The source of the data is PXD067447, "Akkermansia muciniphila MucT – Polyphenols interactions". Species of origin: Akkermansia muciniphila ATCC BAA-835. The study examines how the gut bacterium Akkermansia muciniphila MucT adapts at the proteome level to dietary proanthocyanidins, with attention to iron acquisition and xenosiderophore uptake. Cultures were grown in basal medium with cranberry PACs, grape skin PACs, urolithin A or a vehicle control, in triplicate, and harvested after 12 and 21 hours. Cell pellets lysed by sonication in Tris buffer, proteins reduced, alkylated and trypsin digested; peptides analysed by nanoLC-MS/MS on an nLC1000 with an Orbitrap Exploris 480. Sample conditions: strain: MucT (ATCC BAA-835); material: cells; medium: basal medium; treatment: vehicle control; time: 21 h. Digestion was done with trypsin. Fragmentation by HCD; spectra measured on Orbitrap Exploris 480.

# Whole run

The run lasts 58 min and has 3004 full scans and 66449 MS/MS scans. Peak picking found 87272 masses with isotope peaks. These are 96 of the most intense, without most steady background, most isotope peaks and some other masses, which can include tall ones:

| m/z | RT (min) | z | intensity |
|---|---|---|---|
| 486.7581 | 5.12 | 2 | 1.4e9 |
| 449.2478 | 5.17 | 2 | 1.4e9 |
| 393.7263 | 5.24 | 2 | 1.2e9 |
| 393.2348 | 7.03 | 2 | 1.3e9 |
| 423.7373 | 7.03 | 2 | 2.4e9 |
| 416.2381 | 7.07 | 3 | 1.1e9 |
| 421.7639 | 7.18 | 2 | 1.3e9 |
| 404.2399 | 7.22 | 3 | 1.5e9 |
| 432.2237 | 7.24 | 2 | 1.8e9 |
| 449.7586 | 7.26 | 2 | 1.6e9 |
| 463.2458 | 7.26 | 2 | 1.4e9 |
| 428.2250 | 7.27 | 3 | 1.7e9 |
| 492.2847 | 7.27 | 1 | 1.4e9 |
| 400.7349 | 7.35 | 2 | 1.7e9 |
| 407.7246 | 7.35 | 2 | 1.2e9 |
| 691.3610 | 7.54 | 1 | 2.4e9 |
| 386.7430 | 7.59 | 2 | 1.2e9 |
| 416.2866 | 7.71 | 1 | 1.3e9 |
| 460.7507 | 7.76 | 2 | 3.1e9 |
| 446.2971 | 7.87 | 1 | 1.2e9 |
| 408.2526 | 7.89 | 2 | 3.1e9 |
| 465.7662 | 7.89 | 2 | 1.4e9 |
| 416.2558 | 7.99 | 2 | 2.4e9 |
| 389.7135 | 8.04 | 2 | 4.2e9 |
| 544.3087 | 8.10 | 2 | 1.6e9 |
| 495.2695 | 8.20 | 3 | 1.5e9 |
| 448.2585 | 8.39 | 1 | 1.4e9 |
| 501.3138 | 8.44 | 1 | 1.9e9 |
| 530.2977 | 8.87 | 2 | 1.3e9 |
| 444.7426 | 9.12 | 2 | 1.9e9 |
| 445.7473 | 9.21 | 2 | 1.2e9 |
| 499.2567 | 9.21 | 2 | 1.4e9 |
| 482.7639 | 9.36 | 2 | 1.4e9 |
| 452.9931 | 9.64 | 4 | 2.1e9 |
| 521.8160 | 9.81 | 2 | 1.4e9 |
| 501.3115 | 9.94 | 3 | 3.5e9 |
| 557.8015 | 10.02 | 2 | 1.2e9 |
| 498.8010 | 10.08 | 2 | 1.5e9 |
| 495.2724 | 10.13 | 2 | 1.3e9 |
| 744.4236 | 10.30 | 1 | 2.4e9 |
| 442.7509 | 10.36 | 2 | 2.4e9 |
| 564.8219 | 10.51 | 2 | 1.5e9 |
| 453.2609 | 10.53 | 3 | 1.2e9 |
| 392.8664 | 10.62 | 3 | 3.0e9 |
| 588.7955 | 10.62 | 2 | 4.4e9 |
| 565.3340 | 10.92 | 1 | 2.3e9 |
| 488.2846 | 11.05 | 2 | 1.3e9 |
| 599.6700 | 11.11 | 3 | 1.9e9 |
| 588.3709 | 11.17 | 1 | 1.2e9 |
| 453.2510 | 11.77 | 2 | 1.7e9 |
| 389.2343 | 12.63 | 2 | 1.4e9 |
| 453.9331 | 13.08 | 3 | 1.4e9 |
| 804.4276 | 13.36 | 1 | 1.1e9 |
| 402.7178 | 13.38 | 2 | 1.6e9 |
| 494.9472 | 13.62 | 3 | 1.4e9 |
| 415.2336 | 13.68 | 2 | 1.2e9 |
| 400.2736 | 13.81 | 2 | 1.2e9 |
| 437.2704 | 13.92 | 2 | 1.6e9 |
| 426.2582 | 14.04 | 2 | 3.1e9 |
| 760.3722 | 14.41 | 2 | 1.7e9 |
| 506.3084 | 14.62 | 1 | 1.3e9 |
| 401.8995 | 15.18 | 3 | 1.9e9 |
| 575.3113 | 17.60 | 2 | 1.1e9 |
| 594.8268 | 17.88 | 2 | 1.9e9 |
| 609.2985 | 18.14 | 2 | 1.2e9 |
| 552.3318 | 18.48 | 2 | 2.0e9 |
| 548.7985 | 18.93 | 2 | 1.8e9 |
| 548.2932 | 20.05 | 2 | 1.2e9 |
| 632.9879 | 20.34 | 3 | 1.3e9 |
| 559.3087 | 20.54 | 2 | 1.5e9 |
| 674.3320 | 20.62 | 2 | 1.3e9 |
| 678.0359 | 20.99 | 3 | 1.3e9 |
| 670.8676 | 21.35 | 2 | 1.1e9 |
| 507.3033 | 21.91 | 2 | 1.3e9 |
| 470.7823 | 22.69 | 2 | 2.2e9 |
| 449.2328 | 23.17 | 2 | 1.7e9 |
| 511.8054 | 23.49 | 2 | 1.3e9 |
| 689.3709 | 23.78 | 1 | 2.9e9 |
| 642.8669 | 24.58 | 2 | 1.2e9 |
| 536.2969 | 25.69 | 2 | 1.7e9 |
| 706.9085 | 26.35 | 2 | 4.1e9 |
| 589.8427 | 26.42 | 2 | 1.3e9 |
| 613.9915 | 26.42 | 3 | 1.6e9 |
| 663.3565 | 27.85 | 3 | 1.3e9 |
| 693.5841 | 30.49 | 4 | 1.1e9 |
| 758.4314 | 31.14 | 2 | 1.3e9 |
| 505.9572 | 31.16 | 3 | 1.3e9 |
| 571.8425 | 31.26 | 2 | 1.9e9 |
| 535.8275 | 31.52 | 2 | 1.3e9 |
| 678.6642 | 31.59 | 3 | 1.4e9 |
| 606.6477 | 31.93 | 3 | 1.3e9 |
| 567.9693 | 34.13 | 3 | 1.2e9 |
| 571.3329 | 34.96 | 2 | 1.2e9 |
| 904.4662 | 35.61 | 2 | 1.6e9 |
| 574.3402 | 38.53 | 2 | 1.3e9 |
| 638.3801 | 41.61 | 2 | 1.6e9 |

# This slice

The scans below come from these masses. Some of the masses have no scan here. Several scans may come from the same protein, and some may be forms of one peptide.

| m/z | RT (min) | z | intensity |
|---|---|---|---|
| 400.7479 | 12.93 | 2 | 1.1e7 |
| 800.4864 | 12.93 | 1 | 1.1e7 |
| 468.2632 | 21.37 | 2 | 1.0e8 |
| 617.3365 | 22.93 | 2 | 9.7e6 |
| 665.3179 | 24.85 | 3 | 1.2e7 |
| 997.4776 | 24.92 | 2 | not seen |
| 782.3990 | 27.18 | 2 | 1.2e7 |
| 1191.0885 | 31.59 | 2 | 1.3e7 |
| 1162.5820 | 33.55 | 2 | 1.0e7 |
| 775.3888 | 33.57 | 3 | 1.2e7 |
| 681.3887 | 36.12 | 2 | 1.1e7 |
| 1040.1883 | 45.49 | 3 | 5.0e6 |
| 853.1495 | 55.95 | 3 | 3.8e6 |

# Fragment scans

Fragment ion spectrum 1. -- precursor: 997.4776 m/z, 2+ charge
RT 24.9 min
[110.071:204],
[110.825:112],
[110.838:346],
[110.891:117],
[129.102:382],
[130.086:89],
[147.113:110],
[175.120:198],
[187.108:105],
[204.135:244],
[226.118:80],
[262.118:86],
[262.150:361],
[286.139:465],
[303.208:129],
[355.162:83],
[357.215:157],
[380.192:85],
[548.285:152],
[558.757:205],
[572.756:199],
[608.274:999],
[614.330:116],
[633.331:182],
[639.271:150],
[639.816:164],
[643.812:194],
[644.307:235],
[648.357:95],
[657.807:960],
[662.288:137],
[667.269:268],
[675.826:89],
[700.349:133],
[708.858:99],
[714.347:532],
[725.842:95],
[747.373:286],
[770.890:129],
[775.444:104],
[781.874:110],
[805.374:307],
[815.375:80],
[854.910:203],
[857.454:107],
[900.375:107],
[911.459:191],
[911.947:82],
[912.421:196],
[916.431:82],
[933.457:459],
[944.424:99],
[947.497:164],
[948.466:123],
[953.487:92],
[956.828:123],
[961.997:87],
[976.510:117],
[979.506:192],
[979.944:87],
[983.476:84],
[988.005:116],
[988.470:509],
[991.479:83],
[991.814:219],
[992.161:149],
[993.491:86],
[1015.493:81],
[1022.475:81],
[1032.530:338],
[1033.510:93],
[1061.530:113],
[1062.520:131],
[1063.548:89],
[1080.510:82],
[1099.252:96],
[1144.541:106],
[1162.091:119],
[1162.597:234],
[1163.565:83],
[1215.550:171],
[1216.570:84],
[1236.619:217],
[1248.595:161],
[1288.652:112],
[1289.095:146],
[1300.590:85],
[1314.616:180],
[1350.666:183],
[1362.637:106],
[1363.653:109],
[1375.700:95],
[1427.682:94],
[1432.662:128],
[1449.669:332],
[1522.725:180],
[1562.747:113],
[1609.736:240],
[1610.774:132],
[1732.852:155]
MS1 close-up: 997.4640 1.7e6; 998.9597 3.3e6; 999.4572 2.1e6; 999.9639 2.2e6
Assigned peaks: 988.470 -> precursor-H2O²⁺, 286.139 -> b3, 933.457 -> y8, 129.102 -> y1-H2O, 1032.530 -> y9, 805.374 -> y15²⁺, 747.373 -> y7, 1609.736 -> y15, 1236.619 -> y11, 854.910 -> y16²⁺, 912.421 -> y17²⁺, 1350.666 -> y12, 633.331 -> y6, 1522.725 -> y14, 147.113 -> y1, 944.424 -> b10-H2O, 130.086 -> y1-NH3, 675.826 -> y12²⁺, 916.431 -> y8-NH3, 1015.493 -> y9-NH3
Best hit: VADVSGDNGFVWNGGTDRK
Posterior probability: 99%
Protein: Outer membrane autotransporter barrel domain protein (Amuc_1283, B2URM3)

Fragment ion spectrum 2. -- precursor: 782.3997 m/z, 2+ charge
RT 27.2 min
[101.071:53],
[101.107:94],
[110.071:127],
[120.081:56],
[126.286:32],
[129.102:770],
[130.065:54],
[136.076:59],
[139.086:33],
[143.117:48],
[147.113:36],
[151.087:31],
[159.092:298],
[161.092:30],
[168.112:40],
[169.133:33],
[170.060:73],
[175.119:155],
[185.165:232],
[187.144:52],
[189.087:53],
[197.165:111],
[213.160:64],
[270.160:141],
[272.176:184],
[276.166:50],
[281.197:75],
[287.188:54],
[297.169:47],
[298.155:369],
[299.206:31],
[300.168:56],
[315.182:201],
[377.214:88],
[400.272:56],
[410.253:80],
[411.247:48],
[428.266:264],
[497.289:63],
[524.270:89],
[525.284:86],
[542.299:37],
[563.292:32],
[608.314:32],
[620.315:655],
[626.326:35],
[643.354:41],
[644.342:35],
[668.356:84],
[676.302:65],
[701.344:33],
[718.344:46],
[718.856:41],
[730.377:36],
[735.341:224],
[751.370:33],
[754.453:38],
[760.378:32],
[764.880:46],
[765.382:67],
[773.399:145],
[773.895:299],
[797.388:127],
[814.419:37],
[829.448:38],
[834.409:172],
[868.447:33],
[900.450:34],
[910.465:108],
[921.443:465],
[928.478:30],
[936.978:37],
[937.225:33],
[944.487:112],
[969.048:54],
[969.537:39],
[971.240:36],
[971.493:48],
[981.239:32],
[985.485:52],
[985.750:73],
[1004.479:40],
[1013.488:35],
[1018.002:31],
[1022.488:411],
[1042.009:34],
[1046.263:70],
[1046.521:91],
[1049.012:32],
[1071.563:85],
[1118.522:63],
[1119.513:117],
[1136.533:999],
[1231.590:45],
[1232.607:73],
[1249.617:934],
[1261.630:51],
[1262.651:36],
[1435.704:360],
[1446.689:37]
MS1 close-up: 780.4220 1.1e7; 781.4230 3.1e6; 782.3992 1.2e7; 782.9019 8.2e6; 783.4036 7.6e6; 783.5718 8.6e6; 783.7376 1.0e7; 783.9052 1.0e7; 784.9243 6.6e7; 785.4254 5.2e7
Assigned peaks: 1136.533 -> y10, 1249.617 -> y11, 620.315 -> y5, 921.443 -> y8, 1022.488 -> y9, 298.155 -> b2-NH3, 1435.704 -> y12, 159.092 -> imm. W, 428.266 -> b3, 735.341 -> y6, 315.182 -> b2, 272.176 -> internal WI-CO, 834.409 -> y7, 175.119 -> y1, 773.399 -> precursor-H2O²⁺, 1119.513 -> y10-NH3, 944.487 -> b8, 101.107 -> a1, 377.214 -> y3, 525.284 -> b4-NH3, 410.253 -> b3-H2O, 1118.522 -> y10-H2O, 400.272 -> a3, 300.168 -> internal WI, 287.188 -> a2, 189.087 -> internal TS, 276.166 -> y2, 297.169 -> b2-H2O, 718.344 -> y12²⁺, 643.354 -> b5, 1004.479 -> y9-H2O, 626.326 -> b5-NH3, 563.292 -> y4, 161.092 -> internal TS-CO
Best hit: KWINTSVDGWTTR
Posterior probability: 99%
Protein: Outer membrane autotransporter barrel domain protein (Amuc_1283, B2URM3)

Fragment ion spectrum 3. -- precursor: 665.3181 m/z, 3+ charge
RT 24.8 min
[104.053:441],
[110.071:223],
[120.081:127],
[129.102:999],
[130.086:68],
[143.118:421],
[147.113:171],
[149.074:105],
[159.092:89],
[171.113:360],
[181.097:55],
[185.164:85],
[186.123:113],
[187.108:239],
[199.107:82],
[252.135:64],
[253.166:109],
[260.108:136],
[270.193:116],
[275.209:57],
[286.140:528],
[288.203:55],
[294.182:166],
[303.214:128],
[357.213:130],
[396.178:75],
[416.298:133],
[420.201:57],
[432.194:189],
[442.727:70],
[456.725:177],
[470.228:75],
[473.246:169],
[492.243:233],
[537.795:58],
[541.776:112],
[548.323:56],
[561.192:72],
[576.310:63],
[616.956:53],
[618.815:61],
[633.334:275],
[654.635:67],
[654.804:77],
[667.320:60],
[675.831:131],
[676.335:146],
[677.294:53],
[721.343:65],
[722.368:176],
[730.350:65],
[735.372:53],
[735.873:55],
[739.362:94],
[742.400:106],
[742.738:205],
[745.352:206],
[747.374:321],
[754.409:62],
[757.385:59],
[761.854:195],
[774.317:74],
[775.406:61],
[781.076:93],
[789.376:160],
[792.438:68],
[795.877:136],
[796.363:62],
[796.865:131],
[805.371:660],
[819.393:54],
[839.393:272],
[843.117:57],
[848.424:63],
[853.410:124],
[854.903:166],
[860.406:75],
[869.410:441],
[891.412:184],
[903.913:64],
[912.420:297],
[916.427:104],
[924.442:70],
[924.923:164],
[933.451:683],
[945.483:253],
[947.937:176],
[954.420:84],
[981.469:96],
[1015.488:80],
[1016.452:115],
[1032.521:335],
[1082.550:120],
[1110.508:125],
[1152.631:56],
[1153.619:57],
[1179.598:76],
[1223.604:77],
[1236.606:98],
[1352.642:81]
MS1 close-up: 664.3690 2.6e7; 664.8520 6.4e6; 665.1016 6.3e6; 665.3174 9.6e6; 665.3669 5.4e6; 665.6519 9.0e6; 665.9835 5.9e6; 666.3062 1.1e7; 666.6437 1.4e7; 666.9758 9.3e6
The same neutral mass as scan 1, at another charge and at about the same time. Recurring here: scan 1's y7, y8, y9, y11, y12²⁺, y15²⁺, y16²⁺ and y17²⁺.
Assigned peaks: 129.102 -> y1-H2O, 933.451 -> y8, 805.371 -> y15²⁺, 286.140 -> b3, 143.118 -> a2, 171.113 -> b2, 1032.521 -> y9, 747.374 -> y7, 912.420 -> y17²⁺, 633.334 -> y6, 761.854 -> y14²⁺, 947.937 -> y18²⁺, 147.113 -> y1, 854.903 -> y16²⁺, 676.335 -> y12²⁺ 13C, 675.831 -> y12²⁺, 796.865 -> y15-NH3²⁺, 303.214 -> y2, 120.081 -> imm. F, 916.427 -> y8-NH3, 1236.606 -> y11, 159.092 -> imm. W, 1015.488 -> y9-NH3, 1179.598 -> y10, 130.086 -> y1-NH3, 730.350 -> y7-NH3, 903.913 -> y17-NH3²⁺, 576.310 -> y5, 796.363 -> y15-H2O²⁺, 618.815 -> y11²⁺, 667.320 -> y12-NH3²⁺
Best hit: VADVSGDNGFVWNGGTDRK
Posterior probability: 99%
Protein: Outer membrane autotransporter barrel domain protein (Amuc_1283, B2URM3)

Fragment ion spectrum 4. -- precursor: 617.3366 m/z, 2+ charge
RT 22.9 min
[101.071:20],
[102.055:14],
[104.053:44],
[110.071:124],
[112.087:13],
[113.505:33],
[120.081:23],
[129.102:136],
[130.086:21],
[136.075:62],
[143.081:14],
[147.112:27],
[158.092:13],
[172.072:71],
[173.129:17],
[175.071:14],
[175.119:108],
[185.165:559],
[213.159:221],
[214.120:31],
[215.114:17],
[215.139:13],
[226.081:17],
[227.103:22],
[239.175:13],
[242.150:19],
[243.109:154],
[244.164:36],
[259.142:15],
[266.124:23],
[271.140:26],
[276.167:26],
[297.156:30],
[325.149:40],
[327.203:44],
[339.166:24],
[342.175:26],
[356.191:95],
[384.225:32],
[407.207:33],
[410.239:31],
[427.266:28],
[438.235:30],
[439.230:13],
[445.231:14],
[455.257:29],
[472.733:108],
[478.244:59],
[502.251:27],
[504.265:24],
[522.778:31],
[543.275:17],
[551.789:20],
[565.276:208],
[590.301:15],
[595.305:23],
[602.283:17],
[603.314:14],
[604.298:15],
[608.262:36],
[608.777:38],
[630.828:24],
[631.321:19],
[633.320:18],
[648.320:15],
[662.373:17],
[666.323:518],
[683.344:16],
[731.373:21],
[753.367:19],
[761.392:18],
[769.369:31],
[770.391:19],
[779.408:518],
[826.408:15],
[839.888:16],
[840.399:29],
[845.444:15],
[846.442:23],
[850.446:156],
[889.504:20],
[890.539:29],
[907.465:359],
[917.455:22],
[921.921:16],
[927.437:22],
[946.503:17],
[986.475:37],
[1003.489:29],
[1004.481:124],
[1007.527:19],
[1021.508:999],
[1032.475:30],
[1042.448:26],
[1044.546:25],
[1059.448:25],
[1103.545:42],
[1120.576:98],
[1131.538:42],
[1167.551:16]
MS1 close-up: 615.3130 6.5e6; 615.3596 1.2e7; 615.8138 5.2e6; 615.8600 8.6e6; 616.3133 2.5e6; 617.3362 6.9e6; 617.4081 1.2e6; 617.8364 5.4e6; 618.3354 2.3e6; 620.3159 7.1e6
Assigned peaks: 1021.508 -> y10, 185.165 -> a2, 666.323 -> y6, 779.408 -> y7, 907.465 -> y9, 213.159 -> b2, 565.276 -> y5, 850.446 -> y8, 243.109 -> internal NGA, 1004.481 -> y10-NH3, 175.119 -> y1, 1120.576 -> y11, 356.191 -> internal NGAL, 172.072 -> internal NG, 478.244 -> y4, 104.053 -> imm. M, 327.203 -> b3, 1103.545 -> y11-NH3, 325.149 -> y6-NH3²⁺, 407.207 -> y3, 384.225 -> b4, 214.120 -> internal VN, 438.235 -> b5-NH3, 1003.489 -> y10-H2O, 455.257 -> b5, 427.266 -> a5, 502.251 -> y10-H2O²⁺, 276.167 -> y2, 271.140 -> internal VNG, 342.175 -> internal VNGA, 551.789 -> y11-H2O²⁺, 242.150 -> internal GAL, 761.392 -> y7-H2O, 259.142 -> y2-NH3, 445.231 -> y9-H2O²⁺, 158.092 -> y1-NH3, 112.087 -> imm. R-NH3, 215.139 -> internal LT
Best hit: IVNGALTSAMTR
Posterior probability: 99%
Protein: Outer membrane autotransporter barrel domain protein (Amuc_1283, B2URM3)

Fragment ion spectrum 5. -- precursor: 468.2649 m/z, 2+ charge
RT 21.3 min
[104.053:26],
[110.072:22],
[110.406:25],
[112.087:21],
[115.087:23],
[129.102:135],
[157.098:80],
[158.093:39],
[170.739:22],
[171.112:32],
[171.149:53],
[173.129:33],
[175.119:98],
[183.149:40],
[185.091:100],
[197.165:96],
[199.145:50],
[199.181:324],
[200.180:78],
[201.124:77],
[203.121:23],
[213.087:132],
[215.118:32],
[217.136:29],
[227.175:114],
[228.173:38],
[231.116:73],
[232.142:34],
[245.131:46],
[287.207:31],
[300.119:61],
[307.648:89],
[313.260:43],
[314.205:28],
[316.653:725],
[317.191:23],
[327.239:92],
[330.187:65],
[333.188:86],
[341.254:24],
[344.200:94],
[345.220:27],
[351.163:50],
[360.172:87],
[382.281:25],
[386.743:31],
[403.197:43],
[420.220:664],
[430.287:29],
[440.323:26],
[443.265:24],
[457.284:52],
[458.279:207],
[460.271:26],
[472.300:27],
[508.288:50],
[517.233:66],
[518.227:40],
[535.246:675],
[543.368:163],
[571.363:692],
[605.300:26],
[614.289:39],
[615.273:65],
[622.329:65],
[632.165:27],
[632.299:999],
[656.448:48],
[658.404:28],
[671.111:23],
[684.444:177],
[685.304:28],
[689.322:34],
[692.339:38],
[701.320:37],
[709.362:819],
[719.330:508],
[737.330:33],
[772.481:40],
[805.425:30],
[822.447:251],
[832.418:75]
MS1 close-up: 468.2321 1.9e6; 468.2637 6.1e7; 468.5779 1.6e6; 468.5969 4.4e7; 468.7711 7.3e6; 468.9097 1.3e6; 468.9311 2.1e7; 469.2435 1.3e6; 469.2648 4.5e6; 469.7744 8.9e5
Assigned peaks: 709.362 -> y6, 199.181 -> a2, 822.447 -> y7, 227.175 -> b2, 175.119 -> y1, 622.329 -> y5, 508.288 -> y4, 158.093 -> y1-NH3, 692.339 -> y6-NH3, 805.425 -> y7-NH3, 314.205 -> b3, 345.220 -> y3, 605.300 -> y5-NH3, 112.087 -> imm. R-NH3
Best hit: ILSNYGIR
Posterior probability: 45%
Not ruled out: LLSNYGIR 45%
These differ only by I and L, which have the same mass.
Protein: Outer membrane autotransporter barrel domain protein (Amuc_1283, B2URM3)
Apparently also in the isolation window: KVVMIISPDSTGR (3+, m/z 468.26): 232.142 -> y2, 327.239 -> b3, 333.188 -> y3, 420.220 -> y4, 458.279 -> b4, 535.246 -> y5, 571.363 -> b5, 632.299 -> y6, 684.444 -> b6, 719.330 -> y7, 832.418 -> y8

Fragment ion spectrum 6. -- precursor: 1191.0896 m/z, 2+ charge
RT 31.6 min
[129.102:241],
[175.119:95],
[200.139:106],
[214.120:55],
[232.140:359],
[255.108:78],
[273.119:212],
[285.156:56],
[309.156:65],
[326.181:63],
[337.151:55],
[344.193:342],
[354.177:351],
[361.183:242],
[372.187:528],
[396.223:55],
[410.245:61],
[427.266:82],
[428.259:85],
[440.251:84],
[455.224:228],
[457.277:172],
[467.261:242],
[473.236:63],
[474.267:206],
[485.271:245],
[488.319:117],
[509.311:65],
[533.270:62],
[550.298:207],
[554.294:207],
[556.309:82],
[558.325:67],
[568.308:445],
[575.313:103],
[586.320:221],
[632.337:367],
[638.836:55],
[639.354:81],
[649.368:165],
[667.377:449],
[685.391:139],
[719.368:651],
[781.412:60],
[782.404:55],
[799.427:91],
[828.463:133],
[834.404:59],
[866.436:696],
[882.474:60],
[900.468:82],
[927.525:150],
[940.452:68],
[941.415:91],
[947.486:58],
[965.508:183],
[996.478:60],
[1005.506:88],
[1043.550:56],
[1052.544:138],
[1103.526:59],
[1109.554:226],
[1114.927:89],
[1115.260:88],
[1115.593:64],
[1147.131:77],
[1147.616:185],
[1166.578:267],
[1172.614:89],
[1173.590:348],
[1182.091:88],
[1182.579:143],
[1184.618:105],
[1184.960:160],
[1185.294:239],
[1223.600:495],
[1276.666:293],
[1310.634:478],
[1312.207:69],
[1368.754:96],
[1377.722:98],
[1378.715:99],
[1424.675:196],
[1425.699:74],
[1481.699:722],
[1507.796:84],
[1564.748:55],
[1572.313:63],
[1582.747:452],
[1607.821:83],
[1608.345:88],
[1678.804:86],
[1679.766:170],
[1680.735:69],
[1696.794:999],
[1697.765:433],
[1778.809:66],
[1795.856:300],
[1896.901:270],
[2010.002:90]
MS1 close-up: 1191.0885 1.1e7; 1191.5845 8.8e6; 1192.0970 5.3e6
Assigned peaks: 1696.794 -> y18, 1481.699 -> y16, 866.436 -> y8, 719.368 -> y7, 372.187 -> b5, 1223.600 -> y13, 1310.634 -> y14, 1582.747 -> y17, 667.377 -> b8-H2O, 568.308 -> b7-H2O, 632.337 -> y6, 232.140 -> y2, 354.177 -> b5-H2O, 344.193 -> a5, 1795.856 -> y19, 1896.901 -> y20, 1166.578 -> y12, 485.271 -> b6, 361.183 -> y3, 467.261 -> b6-H2O, 1109.554 -> y11, 586.320 -> b7, 273.119 -> b4, 474.267 -> y4, 1424.675 -> y15, 965.508 -> y9, 457.277 -> a6, 1679.766 -> y18-NH3, 1182.579 -> precursor-NH3²⁺, 685.391 -> b8, 1052.544 -> y10, 575.313 -> y5, 175.119 -> y1, 799.427 -> b9, 2010.002 -> y21, 1005.506 -> y21²⁺, 1182.091 -> precursor-H2O²⁺, 255.108 -> b4-H2O, 558.325 -> a7, 781.412 -> b9-H2O, 882.474 -> b10-H2O, 947.486 -> y9-H2O, 285.156 -> internal AGGV, 782.404 -> b9-NH3, 214.120 -> internal VN, 1564.748 -> y17-H2O
Best hit: SAGGVLTVNTGNSGGGSVFSGTLEGR
Posterior probability: 99%
Protein: Outer membrane autotransporter barrel domain protein (Amuc_1283, B2URM3)
Apparently also in the isolation window: NLKAEYDLSNNKNVSFILKTPHDVPQDILSR (3+, m/z 1190.30): 427.266 -> b4, 488.319 -> y4, 556.309 -> b5, 828.463 -> y7, 834.404 -> b7, 927.525 -> y8, 1276.666 -> y11

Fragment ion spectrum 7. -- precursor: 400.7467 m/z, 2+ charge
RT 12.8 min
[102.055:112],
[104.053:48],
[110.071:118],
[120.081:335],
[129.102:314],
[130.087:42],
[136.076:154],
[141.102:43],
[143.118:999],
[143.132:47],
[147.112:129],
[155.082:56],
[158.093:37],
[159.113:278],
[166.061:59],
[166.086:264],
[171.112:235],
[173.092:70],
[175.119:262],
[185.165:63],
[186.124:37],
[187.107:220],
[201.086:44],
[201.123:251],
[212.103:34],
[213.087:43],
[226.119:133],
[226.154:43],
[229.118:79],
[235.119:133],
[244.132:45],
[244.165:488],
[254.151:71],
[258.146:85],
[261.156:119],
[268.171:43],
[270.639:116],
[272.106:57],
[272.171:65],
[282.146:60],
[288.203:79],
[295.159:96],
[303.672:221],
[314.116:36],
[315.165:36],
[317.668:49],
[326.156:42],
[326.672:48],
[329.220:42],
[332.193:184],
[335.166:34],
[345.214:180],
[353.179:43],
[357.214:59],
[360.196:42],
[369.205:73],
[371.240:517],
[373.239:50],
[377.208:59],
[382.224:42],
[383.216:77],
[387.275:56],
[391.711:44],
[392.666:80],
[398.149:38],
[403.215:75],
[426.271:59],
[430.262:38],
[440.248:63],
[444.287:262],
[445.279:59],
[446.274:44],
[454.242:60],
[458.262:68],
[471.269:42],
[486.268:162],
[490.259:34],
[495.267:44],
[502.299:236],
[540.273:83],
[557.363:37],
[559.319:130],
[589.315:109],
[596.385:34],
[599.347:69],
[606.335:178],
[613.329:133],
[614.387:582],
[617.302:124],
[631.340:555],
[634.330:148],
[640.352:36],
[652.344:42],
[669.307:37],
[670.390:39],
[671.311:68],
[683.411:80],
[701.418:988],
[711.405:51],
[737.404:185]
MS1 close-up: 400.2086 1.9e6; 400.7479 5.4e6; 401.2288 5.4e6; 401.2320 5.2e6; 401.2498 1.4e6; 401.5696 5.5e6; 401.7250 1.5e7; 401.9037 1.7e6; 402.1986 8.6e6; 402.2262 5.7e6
Assigned peaks: 701.418 -> y7, 614.387 -> y6, 244.165 -> y2, 129.102 -> y1-H2O, 159.113 -> a2, 444.287 -> y4, 187.107 -> b2, 345.214 -> y3, 226.119 -> b3-H2O, 147.112 -> y1, 258.146 -> internal SGI, 683.411 -> y7-H2O, 426.271 -> y4-H2O, 357.214 -> b4, 244.132 -> b3, 226.154 -> y2-H2O, 329.220 -> a4, 130.087 -> y1-NH3, 557.363 -> y5, 596.385 -> y6-H2O
Best hit: VSGIVTPK
Posterior probability: 99%
Protein: Outer membrane autotransporter barrel domain protein (Amuc_1283, B2URM3)

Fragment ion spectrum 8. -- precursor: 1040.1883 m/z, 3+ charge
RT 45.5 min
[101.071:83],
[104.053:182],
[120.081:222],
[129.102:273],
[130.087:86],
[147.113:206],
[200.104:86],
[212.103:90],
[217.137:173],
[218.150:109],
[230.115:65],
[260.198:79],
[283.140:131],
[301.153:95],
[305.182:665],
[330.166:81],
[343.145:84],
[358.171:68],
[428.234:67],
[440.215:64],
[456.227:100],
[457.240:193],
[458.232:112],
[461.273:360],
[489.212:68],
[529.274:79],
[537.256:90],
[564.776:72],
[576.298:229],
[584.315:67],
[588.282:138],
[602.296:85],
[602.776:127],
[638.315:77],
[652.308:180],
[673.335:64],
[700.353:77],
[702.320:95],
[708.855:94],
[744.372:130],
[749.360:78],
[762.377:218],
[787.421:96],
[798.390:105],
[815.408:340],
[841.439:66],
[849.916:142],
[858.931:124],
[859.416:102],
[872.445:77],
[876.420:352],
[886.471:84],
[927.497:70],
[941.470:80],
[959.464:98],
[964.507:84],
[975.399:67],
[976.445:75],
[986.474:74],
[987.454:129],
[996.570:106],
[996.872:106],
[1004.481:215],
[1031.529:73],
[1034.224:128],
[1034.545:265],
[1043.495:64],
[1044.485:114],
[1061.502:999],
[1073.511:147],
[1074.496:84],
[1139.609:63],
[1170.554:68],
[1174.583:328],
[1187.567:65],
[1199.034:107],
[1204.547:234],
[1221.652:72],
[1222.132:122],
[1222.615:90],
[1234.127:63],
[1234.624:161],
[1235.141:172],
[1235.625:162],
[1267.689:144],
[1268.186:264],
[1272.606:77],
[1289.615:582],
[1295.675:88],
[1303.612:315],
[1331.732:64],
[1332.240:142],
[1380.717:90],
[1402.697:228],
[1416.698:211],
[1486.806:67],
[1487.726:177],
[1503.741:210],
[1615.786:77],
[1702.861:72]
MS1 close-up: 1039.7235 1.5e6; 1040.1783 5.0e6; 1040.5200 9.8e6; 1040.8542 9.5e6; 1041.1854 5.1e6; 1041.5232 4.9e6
Assigned peaks: 1061.502 -> y10, 305.182 -> y3, 1289.615 -> y12, 461.273 -> y5, 876.420 -> y8, 815.408 -> b8, 1174.583 -> y11, 1303.612 -> b14, 129.102 -> y1-H2O, 1204.547 -> b13, 576.298 -> y6, 1402.697 -> y13, 762.377 -> y7, 1004.481 -> y9, 1416.698 -> b15, 1503.741 -> y14, 147.113 -> y1, 457.240 -> b5, 104.053 -> imm. M, 652.308 -> b14²⁺, 1487.726 -> b16, 1073.511 -> b12, 849.916 -> b18-H2O²⁺, 588.282 -> b6, 283.140 -> b3-H2O, 744.372 -> b16²⁺, 987.454 -> y9-NH3, 602.776 -> b13²⁺, 858.931 -> b18²⁺, 1044.485 -> y10-NH3, 218.150 -> y2, 798.390 -> b8-NH3, 959.464 -> b10, 702.320 -> b7, 301.153 -> b3, 708.855 -> b15²⁺, 537.256 -> b12²⁺, 212.103 -> internal QT-H2O, 130.087 -> y1-NH3, 200.104 -> internal AQ, 101.071 -> imm. Q, 330.166 -> internal TLD, 1615.786 -> b17, 986.474 -> y9-H2O, 1702.861 -> y16, 358.171 -> b4, 230.115 -> internal QT, 1043.495 -> y10-H2O, 440.215 -> b5-NH3
Best hit: DGKGVMNIGSGGMVLAQTLDLGQNWDGVSAK
Posterior probability: 90%
Protein: Outer membrane autotransporter barrel domain protein (Amuc_1283, B2URM3)

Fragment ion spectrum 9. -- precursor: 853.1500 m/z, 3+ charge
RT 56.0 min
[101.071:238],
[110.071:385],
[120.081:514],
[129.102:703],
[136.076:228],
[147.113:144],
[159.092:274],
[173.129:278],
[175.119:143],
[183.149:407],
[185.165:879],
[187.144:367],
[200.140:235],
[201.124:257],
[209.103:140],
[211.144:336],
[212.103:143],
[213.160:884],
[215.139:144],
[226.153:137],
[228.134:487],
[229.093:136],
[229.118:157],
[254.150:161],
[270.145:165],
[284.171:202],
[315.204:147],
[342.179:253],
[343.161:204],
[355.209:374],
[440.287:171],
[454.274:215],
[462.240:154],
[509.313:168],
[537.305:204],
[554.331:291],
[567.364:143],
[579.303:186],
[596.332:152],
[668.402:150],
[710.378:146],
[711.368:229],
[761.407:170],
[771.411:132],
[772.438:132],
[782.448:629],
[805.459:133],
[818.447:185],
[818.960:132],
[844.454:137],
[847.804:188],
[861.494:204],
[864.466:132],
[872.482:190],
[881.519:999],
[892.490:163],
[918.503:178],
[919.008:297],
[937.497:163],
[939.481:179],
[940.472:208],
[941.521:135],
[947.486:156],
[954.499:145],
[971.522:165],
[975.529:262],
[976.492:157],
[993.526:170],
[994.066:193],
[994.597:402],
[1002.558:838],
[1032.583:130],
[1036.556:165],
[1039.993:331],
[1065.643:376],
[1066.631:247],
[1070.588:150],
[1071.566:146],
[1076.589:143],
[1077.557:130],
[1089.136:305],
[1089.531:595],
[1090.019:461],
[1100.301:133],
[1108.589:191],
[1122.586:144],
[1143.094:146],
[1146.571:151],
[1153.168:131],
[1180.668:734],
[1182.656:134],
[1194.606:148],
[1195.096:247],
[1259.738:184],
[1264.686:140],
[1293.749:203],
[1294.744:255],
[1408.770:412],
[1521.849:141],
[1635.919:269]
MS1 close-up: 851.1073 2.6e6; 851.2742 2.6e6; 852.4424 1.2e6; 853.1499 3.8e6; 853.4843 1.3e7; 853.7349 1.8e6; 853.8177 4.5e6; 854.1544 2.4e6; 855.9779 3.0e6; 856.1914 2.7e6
Assigned peaks: 881.519 -> y8, 213.160 -> b2, 185.165 -> a2, 1002.558 -> y19²⁺, 1180.668 -> y11, 129.102 -> y1-H2O, 782.448 -> y7, 1408.770 -> y13, 994.597 -> y9, 110.071 -> imm. H, 1065.643 -> y10, 355.209 -> y3, 919.008 -> y17²⁺ 13C, 554.331 -> b5, 1635.919 -> y15, 1294.744 -> y12 13C, 342.179 -> internal INN, 454.274 -> y4, 537.305 -> b5-NH3, 343.161 -> internal NLD, 1293.749 -> y12, 284.171 -> y2, 994.066 -> y19-NH3²⁺, 818.447 -> y15²⁺, 918.503 -> y17²⁺, 440.287 -> b4, 270.145 -> internal PAT, 668.402 -> y6, 147.113 -> y1, 567.364 -> y5, 1521.849 -> y14, 1264.686 -> b12, 805.459 -> b8-H2O
Best hit: LVINNPATVNLDIDAIVNTLVAHK
Posterior probability: 99%
Protein: Outer membrane autotransporter barrel domain protein (Amuc_1283, B2URM3)

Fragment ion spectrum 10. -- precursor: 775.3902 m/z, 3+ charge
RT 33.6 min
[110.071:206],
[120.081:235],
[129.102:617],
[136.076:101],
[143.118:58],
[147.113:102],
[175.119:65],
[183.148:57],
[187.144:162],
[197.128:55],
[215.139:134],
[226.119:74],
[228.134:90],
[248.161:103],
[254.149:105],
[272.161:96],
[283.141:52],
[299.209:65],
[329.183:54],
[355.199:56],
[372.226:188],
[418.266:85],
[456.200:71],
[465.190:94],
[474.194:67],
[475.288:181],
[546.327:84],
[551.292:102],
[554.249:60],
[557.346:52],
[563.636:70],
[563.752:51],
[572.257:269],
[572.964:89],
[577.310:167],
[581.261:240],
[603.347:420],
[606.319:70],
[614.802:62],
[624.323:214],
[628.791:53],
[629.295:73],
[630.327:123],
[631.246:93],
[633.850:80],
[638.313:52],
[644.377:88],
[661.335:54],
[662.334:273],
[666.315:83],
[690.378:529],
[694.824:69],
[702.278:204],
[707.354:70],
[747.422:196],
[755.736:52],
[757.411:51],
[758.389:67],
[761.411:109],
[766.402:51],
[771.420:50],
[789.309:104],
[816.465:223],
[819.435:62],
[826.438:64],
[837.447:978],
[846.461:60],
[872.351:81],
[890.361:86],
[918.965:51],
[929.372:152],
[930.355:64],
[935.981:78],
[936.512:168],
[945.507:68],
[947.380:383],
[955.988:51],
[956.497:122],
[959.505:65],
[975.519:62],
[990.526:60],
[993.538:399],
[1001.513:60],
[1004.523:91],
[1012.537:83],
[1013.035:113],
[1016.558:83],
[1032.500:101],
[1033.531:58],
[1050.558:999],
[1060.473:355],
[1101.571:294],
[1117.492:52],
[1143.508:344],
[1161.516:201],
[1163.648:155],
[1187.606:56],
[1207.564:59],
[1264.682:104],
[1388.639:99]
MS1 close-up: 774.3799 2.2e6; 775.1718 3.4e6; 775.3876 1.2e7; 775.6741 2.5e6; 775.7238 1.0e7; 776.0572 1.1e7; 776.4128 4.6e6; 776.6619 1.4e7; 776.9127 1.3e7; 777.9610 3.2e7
Assigned peaks: 1050.558 -> y12, 837.447 -> y9, 129.102 -> y1-H2O, 690.378 -> y8, 603.347 -> y7, 993.538 -> y11, 947.380 -> b9, 1060.473 -> b10, 1143.508 -> b11-H2O, 572.257 -> b11-H2O²⁺, 581.261 -> b11²⁺, 120.081 -> imm. F, 110.071 -> imm. H, 702.278 -> b6, 1161.516 -> b11, 475.288 -> y5, 936.512 -> y10, 187.144 -> internal IT-CO, 1163.648 -> y13, 929.372 -> b9-H2O, 215.139 -> internal IT, 254.149 -> internal TGI-H2O, 1264.682 -> y14, 789.309 -> b7, 248.161 -> y2, 147.113 -> y1, 136.076 -> imm. Y, 1388.639 -> b14, 272.161 -> internal TGI, 465.190 -> b9-H2O²⁺, 631.246 -> b5, 228.134 -> internal LGG, 890.361 -> b8, 418.266 -> y4, 546.327 -> y6, 666.315 -> b13²⁺, 872.351 -> b8-H2O, 629.295 -> b12-NH3²⁺, 694.824 -> b14²⁺, 474.194 -> b9²⁺, 930.355 -> b9-NH3, 819.435 -> y9-H2O, 975.519 -> y11-H2O, 1033.531 -> y12-NH3, 197.128 -> internal IT-H2O, 329.183 -> internal TLGG, 628.791 -> b12-H2O²⁺
Best hit: SYHDQASTGITLGGVFSGAGGLTK
Posterior probability: 99%
Protein: Outer membrane autotransporter barrel domain protein (Amuc_1283, B2URM3)

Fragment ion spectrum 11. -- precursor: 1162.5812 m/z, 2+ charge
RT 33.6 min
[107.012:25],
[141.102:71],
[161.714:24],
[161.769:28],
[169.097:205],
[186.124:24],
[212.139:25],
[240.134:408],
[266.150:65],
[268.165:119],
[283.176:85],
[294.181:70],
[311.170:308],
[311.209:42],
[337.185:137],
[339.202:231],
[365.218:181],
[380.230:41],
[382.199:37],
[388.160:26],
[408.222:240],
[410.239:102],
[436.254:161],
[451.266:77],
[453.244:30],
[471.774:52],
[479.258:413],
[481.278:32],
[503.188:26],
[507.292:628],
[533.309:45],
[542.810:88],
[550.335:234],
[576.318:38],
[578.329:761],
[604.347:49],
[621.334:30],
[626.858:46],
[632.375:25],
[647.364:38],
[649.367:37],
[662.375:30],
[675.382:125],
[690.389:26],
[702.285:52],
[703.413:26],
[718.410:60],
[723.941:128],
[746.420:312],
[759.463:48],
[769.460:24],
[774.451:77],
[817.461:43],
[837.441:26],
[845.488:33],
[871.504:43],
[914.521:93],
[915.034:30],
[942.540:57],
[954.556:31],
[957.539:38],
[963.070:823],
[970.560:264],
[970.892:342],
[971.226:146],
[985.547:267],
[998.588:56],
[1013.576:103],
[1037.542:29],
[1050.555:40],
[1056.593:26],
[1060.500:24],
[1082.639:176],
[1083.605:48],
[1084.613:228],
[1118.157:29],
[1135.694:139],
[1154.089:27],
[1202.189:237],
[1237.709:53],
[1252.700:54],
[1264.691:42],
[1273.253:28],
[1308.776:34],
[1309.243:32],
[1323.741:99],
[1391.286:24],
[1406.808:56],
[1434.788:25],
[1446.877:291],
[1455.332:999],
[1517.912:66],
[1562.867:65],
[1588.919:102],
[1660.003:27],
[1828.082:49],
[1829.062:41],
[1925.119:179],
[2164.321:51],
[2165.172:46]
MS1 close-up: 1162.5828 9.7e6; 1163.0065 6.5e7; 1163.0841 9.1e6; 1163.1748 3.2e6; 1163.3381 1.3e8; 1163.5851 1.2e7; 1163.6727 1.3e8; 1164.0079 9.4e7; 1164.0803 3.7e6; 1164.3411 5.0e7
The same neutral mass as scan 10, in a different charge state and at about the same time. Recurring here: scan 10's b6, y8, y9, y12 and y14.
Assigned peaks: 702.285 -> b6, 1264.691 -> y14, 1050.555 -> y12, 1037.542 -> y22²⁺, 690.389 -> y8, 388.160 -> b3, 503.188 -> b4, 837.441 -> y9, 1434.788 -> y16
Best hit: SYHDQASTGITLGGVFSGAGGLTK
Posterior probability: 90%
Protein: Outer membrane autotransporter barrel domain protein (Amuc_1283, B2URM3)
Apparently also in the isolation window: APAAPAVPPVAAAPAAPAAPPAAAAPTIPLRPAGLGGGIK (3+, m/z 1163.00): 169.097 -> b2, 240.134 -> b3, 311.170 -> b4, 408.222 -> b5, 479.258 -> b6, 578.329 -> b7, 675.382 -> b8, 769.460 -> y9, 871.504 -> b10, 942.540 -> b11, 1013.576 -> b12, 1084.613 -> b13, 1135.694 -> y12, 1252.700 -> b15, 1323.741 -> b16, 1446.877 -> y15, 1517.912 -> y16, 1562.867 -> b19, 1828.082 -> y20, 1925.119 -> y21

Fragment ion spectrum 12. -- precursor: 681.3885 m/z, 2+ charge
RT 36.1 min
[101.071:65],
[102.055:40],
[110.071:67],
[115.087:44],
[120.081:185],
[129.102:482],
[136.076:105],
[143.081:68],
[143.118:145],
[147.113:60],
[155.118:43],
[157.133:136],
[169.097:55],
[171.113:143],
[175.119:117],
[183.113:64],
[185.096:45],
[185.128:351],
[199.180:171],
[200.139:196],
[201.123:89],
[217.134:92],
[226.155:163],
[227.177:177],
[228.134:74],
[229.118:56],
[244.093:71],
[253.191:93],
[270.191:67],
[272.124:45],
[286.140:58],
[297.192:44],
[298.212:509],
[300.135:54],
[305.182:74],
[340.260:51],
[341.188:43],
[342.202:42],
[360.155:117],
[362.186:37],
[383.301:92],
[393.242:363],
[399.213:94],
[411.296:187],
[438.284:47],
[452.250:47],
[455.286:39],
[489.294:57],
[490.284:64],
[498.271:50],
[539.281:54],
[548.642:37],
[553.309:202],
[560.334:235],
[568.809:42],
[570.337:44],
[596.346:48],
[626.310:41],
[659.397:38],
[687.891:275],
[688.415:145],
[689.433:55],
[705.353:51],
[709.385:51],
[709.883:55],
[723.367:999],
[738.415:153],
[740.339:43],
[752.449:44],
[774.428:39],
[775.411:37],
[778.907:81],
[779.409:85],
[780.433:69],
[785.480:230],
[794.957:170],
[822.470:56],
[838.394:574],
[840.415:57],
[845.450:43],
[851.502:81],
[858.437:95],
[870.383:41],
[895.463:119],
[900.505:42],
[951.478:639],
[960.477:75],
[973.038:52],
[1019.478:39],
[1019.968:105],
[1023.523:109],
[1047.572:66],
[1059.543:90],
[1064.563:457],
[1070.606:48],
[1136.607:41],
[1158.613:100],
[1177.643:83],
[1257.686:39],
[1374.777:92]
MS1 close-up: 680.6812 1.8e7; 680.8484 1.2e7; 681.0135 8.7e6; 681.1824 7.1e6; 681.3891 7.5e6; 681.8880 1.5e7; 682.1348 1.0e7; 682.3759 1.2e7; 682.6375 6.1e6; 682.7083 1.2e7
Assigned peaks: 723.367 -> y7, 951.478 -> y9, 838.394 -> y8, 298.212 -> b3, 129.102 -> y1-H2O, 1064.563 -> y10, 185.128 -> b2, 411.296 -> b4, 120.081 -> imm. F, 157.133 -> a2, 383.301 -> a4, 1177.643 -> y11, 147.113 -> y1, 539.281 -> y5, 340.260 -> internal ILL, 705.353 -> y7-H2O, 452.250 -> y4, 272.124 -> internal PSS, 342.202 -> internal LLD, 626.310 -> y6, 455.286 -> internal ILLD, 362.186 -> y7²⁺
Best hit: LAILLDPSSSAFK
Posterior probability: 98%
Protein: Outer membrane autotransporter barrel domain protein (Amuc_1283, B2URM3)
Apparently also in the isolation window: RIPADQVDQLLTPIFDREAIKSAK (4+, m/z 681.88): 270.191 -> b2, 305.182 -> y3, 438.284 -> b4, 553.309 -> b5, 780.433 -> b7, 895.463 -> b8, 1023.523 -> b9, 1136.607 -> b10, 1374.777 -> y12

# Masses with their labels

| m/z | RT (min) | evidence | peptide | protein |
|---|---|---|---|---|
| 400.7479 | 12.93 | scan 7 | VSGIVTPK | Outer membrane autotransporter barrel domain protein (B2URM3) |
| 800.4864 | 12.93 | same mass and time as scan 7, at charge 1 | VSGIVTPK | Outer membrane autotransporter barrel domain protein (B2URM3) |
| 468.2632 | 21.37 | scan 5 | ILSNYGIR (I or L uncertain) | Outer membrane autotransporter barrel domain protein (B2URM3) |
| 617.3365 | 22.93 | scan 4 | IVNGALTSAMTR | Outer membrane autotransporter barrel domain protein (B2URM3) |
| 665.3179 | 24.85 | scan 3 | VADVSGDNGFVWNGGTDRK | Outer membrane autotransporter barrel domain protein (B2URM3) |
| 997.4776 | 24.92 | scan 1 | VADVSGDNGFVWNGGTDRK | Outer membrane autotransporter barrel domain protein (B2URM3) |
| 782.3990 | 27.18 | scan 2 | KWINTSVDGWTTR | Outer membrane autotransporter barrel domain protein (B2URM3) |
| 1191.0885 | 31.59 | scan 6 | SAGGVLTVNTGNSGGGSVFSGTLEGR | Outer membrane autotransporter barrel domain protein (B2URM3) |
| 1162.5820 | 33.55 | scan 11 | SYHDQASTGITLGGVFSGAGGLTK | Outer membrane autotransporter barrel domain protein (B2URM3) |
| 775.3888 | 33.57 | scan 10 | SYHDQASTGITLGGVFSGAGGLTK | Outer membrane autotransporter barrel domain protein (B2URM3) |
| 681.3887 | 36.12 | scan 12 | LAILLDPSSSAFK | Outer membrane autotransporter barrel domain protein (B2URM3) |
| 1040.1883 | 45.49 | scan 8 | DGKGVMNIGSGGMVLAQTLDLGQNWDGVSAK | Outer membrane autotransporter barrel domain protein (B2URM3) |
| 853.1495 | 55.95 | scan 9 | LVINNPATVNLDIDAIVNTLVAHK | Outer membrane autotransporter barrel domain protein (B2URM3) |

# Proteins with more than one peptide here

- Scans 1, 2, 3, 4, 5, 6, 7, 8, 9, 10, 11 and 12: 10 peptides of Outer membrane autotransporter barrel domain protein (Amuc_1283, B2URM3). These scans cover residues 1236-1266, 1335-1358, 1503-1533, 1557-1564, 2020-2031, 2111-2134, 2162-2169, 2449-2474 and 2598-2610 of its 3015 residues.